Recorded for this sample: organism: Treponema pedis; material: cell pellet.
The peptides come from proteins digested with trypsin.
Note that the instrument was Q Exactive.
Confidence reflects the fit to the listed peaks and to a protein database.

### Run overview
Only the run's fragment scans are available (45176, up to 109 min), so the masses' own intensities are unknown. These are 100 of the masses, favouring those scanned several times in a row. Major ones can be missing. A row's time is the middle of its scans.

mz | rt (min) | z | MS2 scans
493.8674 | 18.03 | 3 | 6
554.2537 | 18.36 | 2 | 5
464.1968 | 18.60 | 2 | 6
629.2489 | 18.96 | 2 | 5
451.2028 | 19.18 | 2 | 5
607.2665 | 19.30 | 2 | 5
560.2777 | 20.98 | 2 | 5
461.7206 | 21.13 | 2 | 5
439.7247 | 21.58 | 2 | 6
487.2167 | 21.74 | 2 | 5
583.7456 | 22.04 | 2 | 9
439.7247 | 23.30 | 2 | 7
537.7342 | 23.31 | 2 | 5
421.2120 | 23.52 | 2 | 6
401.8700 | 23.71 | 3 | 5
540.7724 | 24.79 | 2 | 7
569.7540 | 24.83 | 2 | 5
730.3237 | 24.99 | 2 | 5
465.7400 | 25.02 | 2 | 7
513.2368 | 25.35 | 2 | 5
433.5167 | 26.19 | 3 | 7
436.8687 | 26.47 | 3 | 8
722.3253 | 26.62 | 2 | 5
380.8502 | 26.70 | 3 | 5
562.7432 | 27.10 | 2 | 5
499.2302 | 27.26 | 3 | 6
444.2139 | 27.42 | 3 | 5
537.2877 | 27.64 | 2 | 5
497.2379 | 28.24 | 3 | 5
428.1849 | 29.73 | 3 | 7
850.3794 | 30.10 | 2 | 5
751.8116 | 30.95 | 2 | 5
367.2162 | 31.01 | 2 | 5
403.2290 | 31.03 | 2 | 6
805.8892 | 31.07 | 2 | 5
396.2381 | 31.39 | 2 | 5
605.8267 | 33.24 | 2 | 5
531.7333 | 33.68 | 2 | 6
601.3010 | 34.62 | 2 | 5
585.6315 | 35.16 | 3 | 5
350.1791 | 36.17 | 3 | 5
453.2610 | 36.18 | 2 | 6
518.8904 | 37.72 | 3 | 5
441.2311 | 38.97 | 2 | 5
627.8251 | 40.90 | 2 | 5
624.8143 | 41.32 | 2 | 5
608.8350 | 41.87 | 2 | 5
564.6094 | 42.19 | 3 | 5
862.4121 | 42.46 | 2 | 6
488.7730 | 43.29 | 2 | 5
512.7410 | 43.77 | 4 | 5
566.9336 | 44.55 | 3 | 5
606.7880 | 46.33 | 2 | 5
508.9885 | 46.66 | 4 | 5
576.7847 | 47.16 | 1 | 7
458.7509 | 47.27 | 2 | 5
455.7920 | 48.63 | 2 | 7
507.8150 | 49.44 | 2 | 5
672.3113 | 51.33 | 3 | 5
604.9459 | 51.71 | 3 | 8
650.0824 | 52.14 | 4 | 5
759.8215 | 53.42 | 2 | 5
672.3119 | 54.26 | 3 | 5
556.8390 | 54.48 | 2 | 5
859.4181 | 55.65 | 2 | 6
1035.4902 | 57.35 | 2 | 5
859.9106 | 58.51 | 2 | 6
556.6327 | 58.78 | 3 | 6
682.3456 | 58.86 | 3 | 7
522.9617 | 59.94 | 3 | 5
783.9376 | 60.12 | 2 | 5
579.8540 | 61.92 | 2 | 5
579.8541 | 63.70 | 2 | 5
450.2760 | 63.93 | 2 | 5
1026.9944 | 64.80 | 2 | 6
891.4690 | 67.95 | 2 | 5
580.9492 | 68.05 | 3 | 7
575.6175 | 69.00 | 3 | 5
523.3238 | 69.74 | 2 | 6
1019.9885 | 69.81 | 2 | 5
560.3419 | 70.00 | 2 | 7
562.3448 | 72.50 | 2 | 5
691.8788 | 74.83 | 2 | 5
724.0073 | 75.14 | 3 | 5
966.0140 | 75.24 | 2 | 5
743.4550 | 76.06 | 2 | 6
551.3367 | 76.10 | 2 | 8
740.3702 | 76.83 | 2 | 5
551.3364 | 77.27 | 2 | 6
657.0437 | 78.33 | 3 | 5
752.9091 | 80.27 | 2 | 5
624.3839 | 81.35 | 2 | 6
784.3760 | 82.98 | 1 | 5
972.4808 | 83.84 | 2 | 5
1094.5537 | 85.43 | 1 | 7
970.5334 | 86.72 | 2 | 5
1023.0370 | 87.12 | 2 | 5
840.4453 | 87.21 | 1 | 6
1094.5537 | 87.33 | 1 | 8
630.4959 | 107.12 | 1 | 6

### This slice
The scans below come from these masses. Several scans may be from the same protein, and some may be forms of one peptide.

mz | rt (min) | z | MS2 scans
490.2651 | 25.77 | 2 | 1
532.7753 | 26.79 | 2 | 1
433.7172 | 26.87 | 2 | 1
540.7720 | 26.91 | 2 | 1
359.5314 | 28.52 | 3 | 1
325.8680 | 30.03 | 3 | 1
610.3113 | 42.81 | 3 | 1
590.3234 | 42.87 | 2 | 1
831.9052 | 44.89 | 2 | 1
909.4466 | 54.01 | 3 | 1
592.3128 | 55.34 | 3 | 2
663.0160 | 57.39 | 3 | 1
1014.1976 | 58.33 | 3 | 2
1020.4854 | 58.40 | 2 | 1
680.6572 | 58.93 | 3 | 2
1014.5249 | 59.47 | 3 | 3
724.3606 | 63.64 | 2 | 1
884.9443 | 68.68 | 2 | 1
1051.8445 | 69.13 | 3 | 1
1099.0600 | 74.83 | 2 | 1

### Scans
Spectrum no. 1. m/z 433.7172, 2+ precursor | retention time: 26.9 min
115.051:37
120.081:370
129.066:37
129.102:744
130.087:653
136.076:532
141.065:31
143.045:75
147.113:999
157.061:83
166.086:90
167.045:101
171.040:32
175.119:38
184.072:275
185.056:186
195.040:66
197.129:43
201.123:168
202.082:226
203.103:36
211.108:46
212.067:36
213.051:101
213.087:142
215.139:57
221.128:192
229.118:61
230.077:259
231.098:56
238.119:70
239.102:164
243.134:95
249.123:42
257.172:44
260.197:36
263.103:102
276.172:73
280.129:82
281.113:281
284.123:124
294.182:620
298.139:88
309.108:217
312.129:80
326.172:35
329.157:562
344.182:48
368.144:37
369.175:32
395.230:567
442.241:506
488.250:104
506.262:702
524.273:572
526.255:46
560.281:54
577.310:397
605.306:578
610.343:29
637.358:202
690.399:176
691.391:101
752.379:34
Shortlist:
- NDIETFK (very high)
Annotation:
120.08 immonium F
129.10 y_1-H2O
130.09 y_1-NH3
147.11 y_1
201.12 internal DI-CO
202.08 a_2
203.10 internal ET-CO
212.07 b_2-H2O
213.05 b_2-NH3
213.09 internal ET-H2O
215.14 internal IE-CO
221.13 internal TF-CO
229.12 internal DI
230.08 b_2
231.10 internal ET
243.13 internal IE
249.12 internal TF
276.17 y_2-H2O
294.18 y_2
326.17 internal IET-H2O
344.18 internal IET
395.23 y_3
506.26 y_4-H2O
524.27 y_4
637.36 y_5
752.38 y_6

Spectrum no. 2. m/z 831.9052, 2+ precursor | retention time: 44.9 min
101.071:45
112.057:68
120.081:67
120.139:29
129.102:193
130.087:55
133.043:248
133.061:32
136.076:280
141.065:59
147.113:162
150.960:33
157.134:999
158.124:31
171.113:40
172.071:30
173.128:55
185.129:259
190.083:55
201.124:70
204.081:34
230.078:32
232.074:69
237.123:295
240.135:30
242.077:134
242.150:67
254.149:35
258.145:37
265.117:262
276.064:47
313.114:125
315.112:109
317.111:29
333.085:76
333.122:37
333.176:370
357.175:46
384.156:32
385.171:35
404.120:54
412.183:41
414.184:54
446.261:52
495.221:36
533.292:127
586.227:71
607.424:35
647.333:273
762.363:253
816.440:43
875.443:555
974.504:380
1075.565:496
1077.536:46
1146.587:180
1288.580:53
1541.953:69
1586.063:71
Shortlist:
- AIGDC[Carbamidomethyl]ATVLDNSIGEK (very high)
Annotation:
129.10 y_1-H2O
130.09 y_1-NH3
133.04 immonium C(cam)
147.11 y_1
157.13 a_2
171.11 internal IG
173.13 internal TV-CO
185.13 b_2
201.12 internal TV
204.08 internal C[Carbamidomethyl]A-CO
230.08 internal DN
232.07 internal C[Carbamidomethyl]A
242.15 b_3
258.15 y_2-H2O
276.06 internal DC[Carbamidomethyl]
315.11 internal C[Carbamidomethyl]AT-H2O
317.11 internal DNS
333.09 internal GDC[Carbamidomethyl]
333.12 internal C[Carbamidomethyl]AT
333.18 y_3
357.18 b_4
404.12 internal GDC[Carbamidomethyl]A
446.26 y_4
533.29 y_5
647.33 y_6
762.36 y_7
875.44 y_8
974.50 y_9
1075.57 y_10
1146.59 y_11

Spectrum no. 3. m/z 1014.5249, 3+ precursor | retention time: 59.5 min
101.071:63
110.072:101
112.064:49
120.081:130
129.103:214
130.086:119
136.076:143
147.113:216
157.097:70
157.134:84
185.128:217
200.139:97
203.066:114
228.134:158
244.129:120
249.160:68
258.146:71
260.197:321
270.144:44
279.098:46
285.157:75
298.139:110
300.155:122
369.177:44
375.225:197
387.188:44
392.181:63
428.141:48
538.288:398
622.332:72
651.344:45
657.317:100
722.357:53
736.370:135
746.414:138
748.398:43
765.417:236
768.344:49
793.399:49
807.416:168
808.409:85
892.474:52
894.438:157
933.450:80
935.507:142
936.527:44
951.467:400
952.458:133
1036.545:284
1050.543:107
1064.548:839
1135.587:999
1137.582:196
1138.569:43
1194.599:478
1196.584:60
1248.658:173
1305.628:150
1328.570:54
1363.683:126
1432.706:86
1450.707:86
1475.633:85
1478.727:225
Shortlist:
- SGVVAAHNASGIALDSIGVQGSN[Deamidated]GINIYDLK (very high)
Annotation:
101.07 immonium Q
110.07 immonium H
129.10 y_1-H2O
130.09 y_1-NH3
136.08 immonium Y
147.11 y_1
157.10 internal GV
157.13 internal IA-CO
185.13 internal IA
200.14 internal VQ-CO
203.07 internal DS
228.13 internal VQ
244.13 b_3
258.15 internal SGI
260.20 y_2
279.10 internal YD
285.16 internal GVQ
300.16 internal ALD
375.23 y_3
387.19 internal ALDS
392.18 internal IYD
538.29 y_4
622.33 b_7
736.37 b_8
748.40 y_6-NH3
765.42 y_6
807.42 b_9
894.44 b_10
933.45 b_11-H2O
935.51 y_8
951.47 b_11
1050.54 y_9
1064.55 b_12
1135.59 b_13
1137.58 y_10
1194.60 y_11
1248.66 b_14
1305.63 y_12-NH3
1363.68 b_15
1432.71 b_16-H2O
1450.71 b_16
1478.73 y_14

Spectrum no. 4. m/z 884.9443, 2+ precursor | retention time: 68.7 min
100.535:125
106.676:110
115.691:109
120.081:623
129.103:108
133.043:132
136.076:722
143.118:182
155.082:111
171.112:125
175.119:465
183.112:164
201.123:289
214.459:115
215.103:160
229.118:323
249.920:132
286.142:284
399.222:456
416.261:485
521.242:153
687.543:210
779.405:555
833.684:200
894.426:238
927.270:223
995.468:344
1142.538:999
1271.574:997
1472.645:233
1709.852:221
Shortlist:
- LGIDVEFTDFTDLQR (very high)
Annotation:
120.08 immonium F
143.12 a_2
171.11 b_2
175.12 y_1
201.12 internal ID-CO
215.10 internal DV
229.12 internal ID
399.22 b_4
416.26 y_3
779.41 y_6
894.43 y_7
995.47 y_8
1142.54 y_9
1271.57 y_10

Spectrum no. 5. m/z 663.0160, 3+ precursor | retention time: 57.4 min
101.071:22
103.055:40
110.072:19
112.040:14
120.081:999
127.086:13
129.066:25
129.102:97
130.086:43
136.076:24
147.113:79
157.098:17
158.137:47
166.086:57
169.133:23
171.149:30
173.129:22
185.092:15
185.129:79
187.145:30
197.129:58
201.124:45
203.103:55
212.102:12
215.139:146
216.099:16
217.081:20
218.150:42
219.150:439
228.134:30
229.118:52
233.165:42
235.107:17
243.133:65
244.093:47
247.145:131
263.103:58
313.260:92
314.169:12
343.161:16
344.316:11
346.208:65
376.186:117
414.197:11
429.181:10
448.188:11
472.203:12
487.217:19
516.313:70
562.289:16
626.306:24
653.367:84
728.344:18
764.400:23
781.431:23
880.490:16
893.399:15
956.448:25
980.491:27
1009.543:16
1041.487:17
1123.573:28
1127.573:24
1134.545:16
Shortlist:
- FVEIFDLNEVQHGIGAAK (very high)
Annotation:
101.07 immonium Q
110.07 immonium H
120.08 immonium F
129.07 internal GA
129.10 y_1-H2O
130.09 y_1-NH3
147.11 y_1
201.12 y_2-NH3
215.14 internal EI-CO
216.10 internal NE-CO
218.15 y_2
219.15 a_2
228.13 internal LN
229.12 internal VE
235.11 internal FD-CO
243.13 internal EI
244.09 internal NE
247.15 b_2
263.10 internal FD
343.16 internal DLN
346.21 y_4
376.19 b_3
472.20 internal DLNE
516.31 y_6
562.29 y_11²⁺
653.37 y_7
764.40 y_8-NH3
781.43 y_8
880.49 y_9
1009.54 y_10
1123.57 y_11

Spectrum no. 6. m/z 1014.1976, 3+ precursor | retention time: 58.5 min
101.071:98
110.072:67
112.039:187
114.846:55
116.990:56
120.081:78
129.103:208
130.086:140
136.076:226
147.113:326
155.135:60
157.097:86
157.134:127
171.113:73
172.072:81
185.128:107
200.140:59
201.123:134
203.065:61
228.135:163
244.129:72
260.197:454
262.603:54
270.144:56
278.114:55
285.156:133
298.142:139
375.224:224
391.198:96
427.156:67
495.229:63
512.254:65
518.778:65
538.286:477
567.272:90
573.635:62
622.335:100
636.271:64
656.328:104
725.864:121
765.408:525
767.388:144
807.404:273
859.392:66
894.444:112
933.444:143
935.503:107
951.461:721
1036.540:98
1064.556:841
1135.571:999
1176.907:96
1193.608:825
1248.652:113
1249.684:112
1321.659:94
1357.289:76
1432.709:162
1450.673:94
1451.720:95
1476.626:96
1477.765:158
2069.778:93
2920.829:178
Compared with scan 3, this peptide measures about 0.98 Da lighter. The peaks in common include that scan's b_13, b_14, y_1, y_2, y_3, y_4, y_6 and y_8. Moved by the same mass: scan 3's y_11 to 1193.61, y_14 to 1477.77.
Shortlist:
- SGVVAAHNASGIALDSIGVQGSNGINIYDLK (very high)
Annotation:
101.07 immonium Q
110.07 immonium H
129.10 y_1-H2O
130.09 y_1-NH3
136.08 immonium Y
147.11 y_1
157.10 internal GV
157.13 internal IA-CO
171.11 internal VA
172.07 internal NG
185.13 internal IA
200.14 internal VQ-CO
201.12 internal SI
203.07 internal DS
228.14 internal VQ
244.13 b_3
260.20 y_2
285.16 internal GVQ
375.22 y_3
391.20 internal NIY
538.29 y_4
622.34 b_7
725.86 b_16²⁺
765.41 y_6
807.40 b_9
894.44 b_10
933.44 b_11-H2O
935.50 y_8
951.46 b_11
1036.54 y_20-H2O²⁺
1064.56 b_12
1135.57 b_13
1193.61 y_11
1248.65 b_14
1321.66 y_12
1432.71 b_16-H2O
1477.77 y_14

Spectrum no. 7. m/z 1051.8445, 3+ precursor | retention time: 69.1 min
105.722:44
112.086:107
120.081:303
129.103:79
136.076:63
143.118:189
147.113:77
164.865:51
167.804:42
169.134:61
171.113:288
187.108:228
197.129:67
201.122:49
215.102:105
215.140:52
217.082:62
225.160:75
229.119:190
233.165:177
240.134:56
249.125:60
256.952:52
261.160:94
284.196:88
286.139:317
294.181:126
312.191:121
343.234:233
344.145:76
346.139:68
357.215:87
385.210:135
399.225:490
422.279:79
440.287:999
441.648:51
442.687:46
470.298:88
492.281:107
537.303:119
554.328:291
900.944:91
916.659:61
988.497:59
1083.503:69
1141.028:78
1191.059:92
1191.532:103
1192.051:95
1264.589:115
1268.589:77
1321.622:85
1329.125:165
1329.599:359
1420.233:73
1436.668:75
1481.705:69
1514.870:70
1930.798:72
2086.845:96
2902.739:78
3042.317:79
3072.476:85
Shortlist:
- LGIDVEFTDFTDLQRPEFMETDNPPVK (high)
Annotation:
112.09 immonium R-NH3
120.08 immonium F
129.10 y_1-H2O
143.12 a_2
147.11 y_1
171.11 b_2
284.20 b_3
286.14 internal GID
294.18 internal PPV
343.23 y_3
344.15 internal DVE
385.21 internal GIDV
399.23 b_4
422.28 y_4-H2O
440.29 y_4
537.30 y_5-NH3
554.33 y_5
900.94 y_15²⁺

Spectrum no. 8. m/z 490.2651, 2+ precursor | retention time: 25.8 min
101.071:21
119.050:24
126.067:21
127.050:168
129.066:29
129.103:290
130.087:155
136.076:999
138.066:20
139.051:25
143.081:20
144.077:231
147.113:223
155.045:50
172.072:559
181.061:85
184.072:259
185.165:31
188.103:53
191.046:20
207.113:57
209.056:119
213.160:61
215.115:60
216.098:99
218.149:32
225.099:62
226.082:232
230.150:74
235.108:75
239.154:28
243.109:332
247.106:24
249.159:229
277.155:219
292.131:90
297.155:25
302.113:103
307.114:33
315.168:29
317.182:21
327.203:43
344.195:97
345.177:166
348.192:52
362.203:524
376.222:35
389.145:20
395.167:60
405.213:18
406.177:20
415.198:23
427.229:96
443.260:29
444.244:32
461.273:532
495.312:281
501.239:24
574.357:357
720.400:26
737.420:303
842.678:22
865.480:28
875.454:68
Shortlist:
- NGAYLVNTK (very high)
Annotation:
101.07 internal GA-CO
129.07 internal GA
129.10 y_1-H2O
130.09 y_1-NH3
136.08 immonium Y
144.08 a_2
147.11 y_1
155.05 b_2-NH3
172.07 b_2
185.17 internal LV-CO
188.10 internal NT-CO
207.11 internal AY-CO
213.16 internal LV
215.12 a_3
216.10 internal NT
225.10 b_3-H2O
226.08 b_3-NH3
230.15 y_2-H2O
235.11 internal AY
243.11 b_3
249.16 internal YL-CO
277.16 internal YL
292.13 internal GAY
297.16 internal VNT-H2O
315.17 internal VNT
327.20 internal LVN
344.20 y_3-H2O
345.18 y_3-NH3
348.19 internal AYL
362.20 y_3
376.22 internal YLV
389.15 b_4-NH3
405.21 internal GAYL
406.18 b_4
443.26 y_4-H2O
444.24 y_4-NH3
461.27 y_4
574.36 y_5
720.40 y_6-NH3
737.42 y_6
865.48 y_8

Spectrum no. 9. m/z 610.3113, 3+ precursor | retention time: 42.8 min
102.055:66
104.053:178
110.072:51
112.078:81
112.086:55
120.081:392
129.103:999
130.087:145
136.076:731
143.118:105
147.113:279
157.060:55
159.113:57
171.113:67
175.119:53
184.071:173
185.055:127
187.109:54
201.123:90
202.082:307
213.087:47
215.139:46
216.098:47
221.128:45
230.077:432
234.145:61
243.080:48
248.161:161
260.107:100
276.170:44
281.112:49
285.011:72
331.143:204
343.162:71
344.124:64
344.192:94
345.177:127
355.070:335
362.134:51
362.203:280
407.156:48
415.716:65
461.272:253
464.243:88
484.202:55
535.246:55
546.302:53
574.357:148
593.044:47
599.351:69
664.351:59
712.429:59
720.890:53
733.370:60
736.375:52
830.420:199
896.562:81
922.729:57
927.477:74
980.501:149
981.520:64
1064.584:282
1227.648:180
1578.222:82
Shortlist:
- NDIETFKN[Deamidated]GAYLVNTK at M+1 (high)
Annotation:
102.06 immonium E
120.08 immonium F
129.10 y_1-H2O
130.09 y_1-NH3
136.08 immonium Y
147.11 y_1
202.08 a_2
216.10 internal NT
230.08 b_2
248.16 y_2
276.17 internal FK
343.16 b_3
344.19 y_3-H2O
345.18 y_3-NH3
362.20 y_3
407.16 internal N[Deamidated]GAY
461.27 y_4
574.36 y_5
980.50 y_9

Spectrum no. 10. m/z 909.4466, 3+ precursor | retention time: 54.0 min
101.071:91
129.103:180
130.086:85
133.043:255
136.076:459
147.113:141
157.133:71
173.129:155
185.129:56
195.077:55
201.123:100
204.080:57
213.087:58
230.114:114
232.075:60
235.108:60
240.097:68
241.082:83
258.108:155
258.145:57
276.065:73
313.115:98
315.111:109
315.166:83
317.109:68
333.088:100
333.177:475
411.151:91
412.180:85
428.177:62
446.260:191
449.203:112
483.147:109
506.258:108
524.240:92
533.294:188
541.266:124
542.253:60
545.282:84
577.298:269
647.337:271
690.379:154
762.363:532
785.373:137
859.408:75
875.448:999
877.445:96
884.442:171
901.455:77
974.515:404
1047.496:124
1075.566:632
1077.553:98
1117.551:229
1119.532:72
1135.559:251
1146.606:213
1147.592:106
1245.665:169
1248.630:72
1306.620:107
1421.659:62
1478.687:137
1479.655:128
Compared with scan 2, this peptide measures about 1063.52 Da heavier. The peaks in common include that scan's y_4, y_5, y_6, y_7, y_8, y_9, y_10 and y_11.
Shortlist:
- QETSIKDVYAIGDC[Carbamidomethyl]ATVLDNSIGEK (very high)
Annotation:
101.07 a_1
129.10 y_1-H2O
130.09 y_1-NH3
133.04 immonium C(cam)
136.08 immonium Y
147.11 y_1
157.13 internal AI-CO
173.13 internal SI-CO
185.13 internal AI
201.12 internal SI
204.08 internal C[Carbamidomethyl]A-CO
230.11 a_2
232.08 internal C[Carbamidomethyl]A
235.11 internal YA
240.10 b_2-H2O
241.08 b_2-NH3
258.11 b_2
258.15 y_2-H2O
276.07 internal DC[Carbamidomethyl]
315.17 y_3-H2O
317.11 internal DNS
333.09 internal GDC[Carbamidomethyl]
333.18 y_3
428.18 b_4-H2O
446.26 y_4
449.20 internal DVYA
506.26 internal KDVY
533.29 y_5
541.27 b_5-H2O
542.25 b_5-NH3
647.34 y_6
762.36 y_7
785.37 b_7-NH3
875.45 y_8
884.44 b_8-NH3
901.46 b_8
974.52 y_9
1047.50 b_9-NH3
1075.57 y_10
1117.55 b_10-H2O
1135.56 b_10
1146.61 y_11
1306.62 y_12
1421.66 y_13
1478.69 y_14

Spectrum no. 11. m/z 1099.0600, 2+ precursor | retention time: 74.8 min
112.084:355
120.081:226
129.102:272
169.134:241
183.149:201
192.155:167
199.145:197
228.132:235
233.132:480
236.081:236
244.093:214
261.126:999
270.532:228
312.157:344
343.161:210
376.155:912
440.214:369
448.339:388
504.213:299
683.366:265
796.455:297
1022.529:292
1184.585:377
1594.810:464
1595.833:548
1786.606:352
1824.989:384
Shortlist:
- M[Oxidation]LDAGVPISIGTDDILFFEK (high)
Annotation:
120.08 immonium F
129.10 y_1-H2O
228.13 internal AGV
233.13 a_2
244.09 internal DAG
261.13 b_2
312.16 b_3-CH4SO
343.16 internal DAGV
376.16 b_3
440.21 b_5-CH4SO
504.21 b_5
683.37 y_5
796.46 y_6
1184.59 y_10
1594.81 y_14

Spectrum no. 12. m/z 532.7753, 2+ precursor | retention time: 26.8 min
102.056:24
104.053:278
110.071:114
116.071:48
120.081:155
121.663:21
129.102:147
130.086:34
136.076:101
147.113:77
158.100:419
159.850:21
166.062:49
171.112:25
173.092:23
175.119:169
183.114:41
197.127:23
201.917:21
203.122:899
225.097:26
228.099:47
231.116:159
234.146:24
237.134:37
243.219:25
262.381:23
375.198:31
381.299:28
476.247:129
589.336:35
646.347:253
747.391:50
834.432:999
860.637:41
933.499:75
Shortlist:
- MVSTGITAER (very high)
Annotation:
102.06 immonium E
104.05 immonium M
171.11 internal GI
173.09 internal TA
175.12 y_1
203.12 a_2
231.12 b_2
375.20 y_3
476.25 y_4
589.34 y_5
646.35 y_6
747.39 y_7
834.43 y_8
933.50 y_9

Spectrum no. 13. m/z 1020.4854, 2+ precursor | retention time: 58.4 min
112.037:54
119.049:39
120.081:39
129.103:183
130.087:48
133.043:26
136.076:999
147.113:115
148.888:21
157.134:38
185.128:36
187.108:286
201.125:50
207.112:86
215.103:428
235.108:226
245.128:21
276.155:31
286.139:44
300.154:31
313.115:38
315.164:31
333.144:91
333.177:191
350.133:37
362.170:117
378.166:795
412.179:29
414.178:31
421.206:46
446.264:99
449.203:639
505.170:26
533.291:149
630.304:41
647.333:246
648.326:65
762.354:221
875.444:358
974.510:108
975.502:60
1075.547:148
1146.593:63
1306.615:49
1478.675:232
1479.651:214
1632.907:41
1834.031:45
Against scan 2, the neutral mass is about 377.16 Da heavier. The peaks in common include that scan's y_4, y_5, y_6, y_7, y_8, y_9, y_10 and y_11.
Shortlist:
- DVYAIGDC[Carbamidomethyl]ATVLDNSIGEK (very high)
Annotation:
129.10 y_1-H2O
130.09 y_1-NH3
133.04 immonium C(cam)
136.08 immonium Y
147.11 y_1
157.13 internal AI-CO
185.13 internal AI
187.11 a_2
201.13 internal TV
207.11 internal YA-CO
215.10 b_2
235.11 internal YA
276.16 y_2
286.14 internal IGD
300.15 internal IGE
315.16 y_3-H2O
333.18 y_3
378.17 b_3
421.21 a_4
446.26 y_4
449.20 b_4
533.29 y_5
630.30 y_6-NH3
647.33 y_6
762.35 y_7
875.44 y_8
974.51 y_9
1075.55 y_10
1146.59 y_11
1306.62 y_12
1478.68 y_14

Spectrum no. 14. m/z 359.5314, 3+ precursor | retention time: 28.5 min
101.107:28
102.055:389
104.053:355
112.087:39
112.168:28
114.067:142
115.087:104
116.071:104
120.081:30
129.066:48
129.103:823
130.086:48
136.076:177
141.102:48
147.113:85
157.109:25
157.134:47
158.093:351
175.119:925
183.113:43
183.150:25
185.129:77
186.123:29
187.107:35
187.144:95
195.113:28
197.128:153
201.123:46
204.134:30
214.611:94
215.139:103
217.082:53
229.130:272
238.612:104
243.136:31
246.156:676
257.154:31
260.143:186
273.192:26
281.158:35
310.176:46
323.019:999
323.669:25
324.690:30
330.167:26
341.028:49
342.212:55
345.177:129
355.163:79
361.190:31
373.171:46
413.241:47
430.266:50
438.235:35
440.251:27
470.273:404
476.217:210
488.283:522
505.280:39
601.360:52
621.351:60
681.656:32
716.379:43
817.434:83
Shortlist:
- MKTDIQ[Deamidated]IAR (very high)
Annotation:
101.11 immonium K
104.05 immonium M
112.09 immonium R-NH3
157.11 y_1-H2O
157.13 internal IA-CO
158.09 y_1-NH3
175.12 y_1
185.13 internal IA
215.14 internal IQ[Deamidated]-CO
217.08 internal TD
229.13 y_2-NH3
238.61 b_4²⁺
243.14 internal IQ[Deamidated]
246.16 y_2
260.14 b_2
330.17 internal TDI
342.21 y_3-NH3
345.18 internal KTD
361.19 b_3
470.27 y_4-H2O
476.22 b_4
488.28 y_4
601.36 y_5
817.43 y_7

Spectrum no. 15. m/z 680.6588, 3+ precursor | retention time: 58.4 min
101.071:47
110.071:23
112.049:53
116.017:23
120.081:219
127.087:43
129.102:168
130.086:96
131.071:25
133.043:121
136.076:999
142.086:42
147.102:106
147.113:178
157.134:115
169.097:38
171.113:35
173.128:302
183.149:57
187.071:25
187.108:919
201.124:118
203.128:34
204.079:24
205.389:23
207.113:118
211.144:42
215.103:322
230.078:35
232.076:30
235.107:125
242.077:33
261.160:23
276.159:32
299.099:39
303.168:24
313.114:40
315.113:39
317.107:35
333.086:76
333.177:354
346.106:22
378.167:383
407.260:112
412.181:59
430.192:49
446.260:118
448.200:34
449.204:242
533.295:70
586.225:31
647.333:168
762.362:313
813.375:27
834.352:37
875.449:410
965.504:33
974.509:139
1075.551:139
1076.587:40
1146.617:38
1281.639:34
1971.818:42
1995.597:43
The same neutral mass as scan 13, in a different charge state and at about the same time. The peaks in common include that scan's y_4, y_5, y_6, y_7, y_8, y_9, y_10 and y_11.
Shortlist:
- DVYAIGDC[Carbamidomethyl]ATVLDNSIGEK (very high)
Annotation:
129.10 y_1-H2O
130.09 y_1-NH3
133.04 immonium C(cam)
136.08 immonium Y
147.11 y_1
171.11 internal IG
173.13 internal TV-CO
187.07 internal GE
187.11 a_2
201.12 internal TV
204.08 internal C[Carbamidomethyl]A-CO
207.11 internal YA-CO
215.10 b_2
230.08 internal DN
232.08 internal C[Carbamidomethyl]A
235.11 internal YA
276.16 y_2
299.10 internal DNS-H2O
317.11 internal DNS
333.09 internal GDC[Carbamidomethyl]
333.18 y_3
378.17 b_3
430.19 internal LDNS
446.26 y_4
449.20 b_4
533.30 y_5
647.33 y_6
762.36 y_7
875.45 y_8
974.51 y_9
1075.55 y_10
1146.62 y_11

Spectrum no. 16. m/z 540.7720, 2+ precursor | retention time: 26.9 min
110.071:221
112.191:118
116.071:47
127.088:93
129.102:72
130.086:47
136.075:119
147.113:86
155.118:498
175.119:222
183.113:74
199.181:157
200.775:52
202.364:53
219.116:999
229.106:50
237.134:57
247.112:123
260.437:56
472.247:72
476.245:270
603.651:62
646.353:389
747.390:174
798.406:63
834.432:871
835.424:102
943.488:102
Against scan 12, this peptide measures about 15.99 Da heavier. Shared peaks include that scan's y_1, y_4, y_6 and y_8. Shifted by that mass: scan 12's b_2 to 247.11.
Shortlist:
- M[Oxidation]VSTGITAER (very high)
Annotation:
175.12 y_1
183.11 b_2-CH4SO
219.12 a_2
247.11 b_2
476.25 y_4
646.35 y_6
834.43 y_8

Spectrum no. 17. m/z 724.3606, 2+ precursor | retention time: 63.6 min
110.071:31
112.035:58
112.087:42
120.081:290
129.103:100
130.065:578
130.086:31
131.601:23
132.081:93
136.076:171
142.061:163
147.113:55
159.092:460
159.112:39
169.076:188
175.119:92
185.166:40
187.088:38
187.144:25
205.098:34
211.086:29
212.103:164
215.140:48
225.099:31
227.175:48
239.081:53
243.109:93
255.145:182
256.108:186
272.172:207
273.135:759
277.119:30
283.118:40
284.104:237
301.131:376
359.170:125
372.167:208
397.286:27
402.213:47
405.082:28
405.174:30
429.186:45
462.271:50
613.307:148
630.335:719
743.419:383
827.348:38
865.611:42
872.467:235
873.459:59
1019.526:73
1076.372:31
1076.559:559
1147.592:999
Shortlist:
- NWAGFEIPNFPR (very high)
Annotation:
112.09 immonium R-NH3
120.08 immonium F
159.09 immonium W
175.12 y_1
205.10 internal GF
212.10 internal PN
255.15 y_2-NH3
272.17 y_2
273.14 a_2
277.12 internal FE
283.12 b_2-H2O
284.10 b_2-NH3
301.13 b_2
359.17 internal PNF
372.17 b_3
402.21 y_3-NH3
405.17 internal AGFE
429.19 b_4
613.31 y_5-NH3
630.34 y_5
743.42 y_6
872.47 y_7
1019.53 y_8
1076.56 y_9
1147.59 y_10

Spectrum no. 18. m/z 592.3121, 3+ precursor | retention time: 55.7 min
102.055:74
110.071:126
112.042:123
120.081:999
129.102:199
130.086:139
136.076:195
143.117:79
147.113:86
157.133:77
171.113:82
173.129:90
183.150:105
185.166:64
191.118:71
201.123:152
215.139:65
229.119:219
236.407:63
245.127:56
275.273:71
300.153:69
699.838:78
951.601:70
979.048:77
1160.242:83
Shortlist: no peptide assigned

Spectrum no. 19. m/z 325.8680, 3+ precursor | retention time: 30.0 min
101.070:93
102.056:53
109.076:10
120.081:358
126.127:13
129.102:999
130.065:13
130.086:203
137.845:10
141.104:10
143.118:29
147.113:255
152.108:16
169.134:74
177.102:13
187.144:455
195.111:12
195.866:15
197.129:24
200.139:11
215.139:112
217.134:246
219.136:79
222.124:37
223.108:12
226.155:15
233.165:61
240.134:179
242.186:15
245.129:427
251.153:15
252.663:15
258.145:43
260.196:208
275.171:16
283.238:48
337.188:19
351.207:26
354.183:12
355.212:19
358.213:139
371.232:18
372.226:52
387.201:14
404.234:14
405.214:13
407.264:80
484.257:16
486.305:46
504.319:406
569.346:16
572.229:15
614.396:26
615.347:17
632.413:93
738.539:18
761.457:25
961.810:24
Shortlist:
- TLEKPFIK (very high)
Annotation:
102.06 immonium E
120.08 immonium F
129.10 y_1-H2O
130.09 y_1-NH3
147.11 y_1
187.14 a_2
197.13 b_2-H2O
215.14 b_2
217.13 internal PF-CO
226.16 internal KP
240.13 internal EK-H2O
242.19 y_2-H2O
245.13 internal PF
252.66 y_4²⁺
258.15 internal EK
260.20 y_2
358.21 internal PFI
371.23 internal LEK
372.23 y_6-H2O²⁺
407.26 y_3
486.31 y_4-H2O
504.32 y_4
632.41 y_5
761.46 y_6

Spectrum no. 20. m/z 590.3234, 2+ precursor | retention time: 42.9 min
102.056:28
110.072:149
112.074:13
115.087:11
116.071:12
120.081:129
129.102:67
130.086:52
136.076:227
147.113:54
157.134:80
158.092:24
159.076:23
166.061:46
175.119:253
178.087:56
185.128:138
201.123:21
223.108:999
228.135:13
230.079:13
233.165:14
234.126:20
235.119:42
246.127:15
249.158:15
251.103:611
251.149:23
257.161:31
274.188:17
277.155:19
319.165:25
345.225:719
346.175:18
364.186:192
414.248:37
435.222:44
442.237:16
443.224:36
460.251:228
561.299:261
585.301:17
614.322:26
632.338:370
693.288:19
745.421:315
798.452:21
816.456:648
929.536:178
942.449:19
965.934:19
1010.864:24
Shortlist:
- SYIALATN[Deamidated]AVR (very high)
Annotation:
136.08 immonium Y
157.13 internal IA-CO
158.09 y_1-NH3
175.12 y_1
185.13 internal IA
223.11 a_2
249.16 internal YI-CO
251.10 b_2
257.16 y_2-NH3
274.19 y_2
277.16 internal YI
345.23 y_3
346.18 b_3-H2O
364.19 b_3
435.22 b_4
443.22 y_4-NH3
460.25 y_4
561.30 y_5
614.32 y_6-H2O
632.34 y_6
745.42 y_7
798.45 y_8-H2O
816.46 y_8
929.54 y_9

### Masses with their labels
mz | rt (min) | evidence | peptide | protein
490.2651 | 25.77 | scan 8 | NGAYLVNTK | NADH oxidase (S5ZYX1)
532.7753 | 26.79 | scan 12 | MVSTGITAER | NADH oxidase (S5ZYX1)
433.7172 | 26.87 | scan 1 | NDIETFK | NADH oxidase (S5ZYX1)
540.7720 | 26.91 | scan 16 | M[Oxidation]VSTGITAER | NADH oxidase (S5ZYX1)
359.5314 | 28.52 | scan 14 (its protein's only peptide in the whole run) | MKTDIQ[Deamidated]IAR | fhs (rests on one peptide)
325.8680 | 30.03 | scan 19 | TLEKPFIK | Adenosine deaminase (S6A863)
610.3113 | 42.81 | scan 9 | NDIETFKN[Deamidated]GAYLVNTK at M+1 | NADH oxidase (S5ZYX1)
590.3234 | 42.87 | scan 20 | SYIALATN[Deamidated]AVR | NADH oxidase (S5ZYX1)
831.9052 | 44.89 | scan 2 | AIGDC[Carbamidomethyl]ATVLDNSIGEK | NADH oxidase (S5ZYX1)
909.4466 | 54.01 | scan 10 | QETSIKDVYAIGDC[Carbamidomethyl]ATVLDNSIGEK | NADH oxidase (S5ZYX1)
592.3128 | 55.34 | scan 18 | unknown | -
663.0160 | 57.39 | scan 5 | FVEIFDLNEVQHGIGAAK | Adenosine deaminase (S6A863)
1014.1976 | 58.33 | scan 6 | SGVVAAHNASGIALDSIGVQGSNGINIYDLK | NADH oxidase (S5ZYX1)
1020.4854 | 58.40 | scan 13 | DVYAIGDC[Carbamidomethyl]ATVLDNSIGEK | NADH oxidase (S5ZYX1)
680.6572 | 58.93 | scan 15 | DVYAIGDC[Carbamidomethyl]ATVLDNSIGEK | NADH oxidase (S5ZYX1)
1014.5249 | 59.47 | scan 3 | SGVVAAHNASGIALDSIGVQGSN[Deamidated]GINIYDLK | NADH oxidase (S5ZYX1)
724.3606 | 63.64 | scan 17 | NWAGFEIPNFPR | Adenosine deaminase (S6A863)
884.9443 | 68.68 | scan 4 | LGIDVEFTDFTDLQR | NADH oxidase (S5ZYX1)
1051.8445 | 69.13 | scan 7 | LGIDVEFTDFTDLQRPEFMETDNPPVK | NADH oxidase (S5ZYX1)
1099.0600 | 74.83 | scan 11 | M[Oxidation]LDAGVPISIGTDDILFFEK | Adenosine deaminase (S6A863)

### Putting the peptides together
- Scans 1, 2, 3, 4, 6, 7, 8, 9, 10, 12, 13, 15, 16 and 20: 11 peptides of NADH oxidase (TPE_0842, S5ZYX1, Treponema pedis). These scans cover residues 265-357 and 361-387 of its 456 residues.
- Scans 5, 11, 17 and 19: 4 peptides of Adenosine deaminase (TPE_0783, S6A863, Treponema pedis). These scans cover residues 30-41, 131-138, 197-214 and 253-272 of its 299 residues.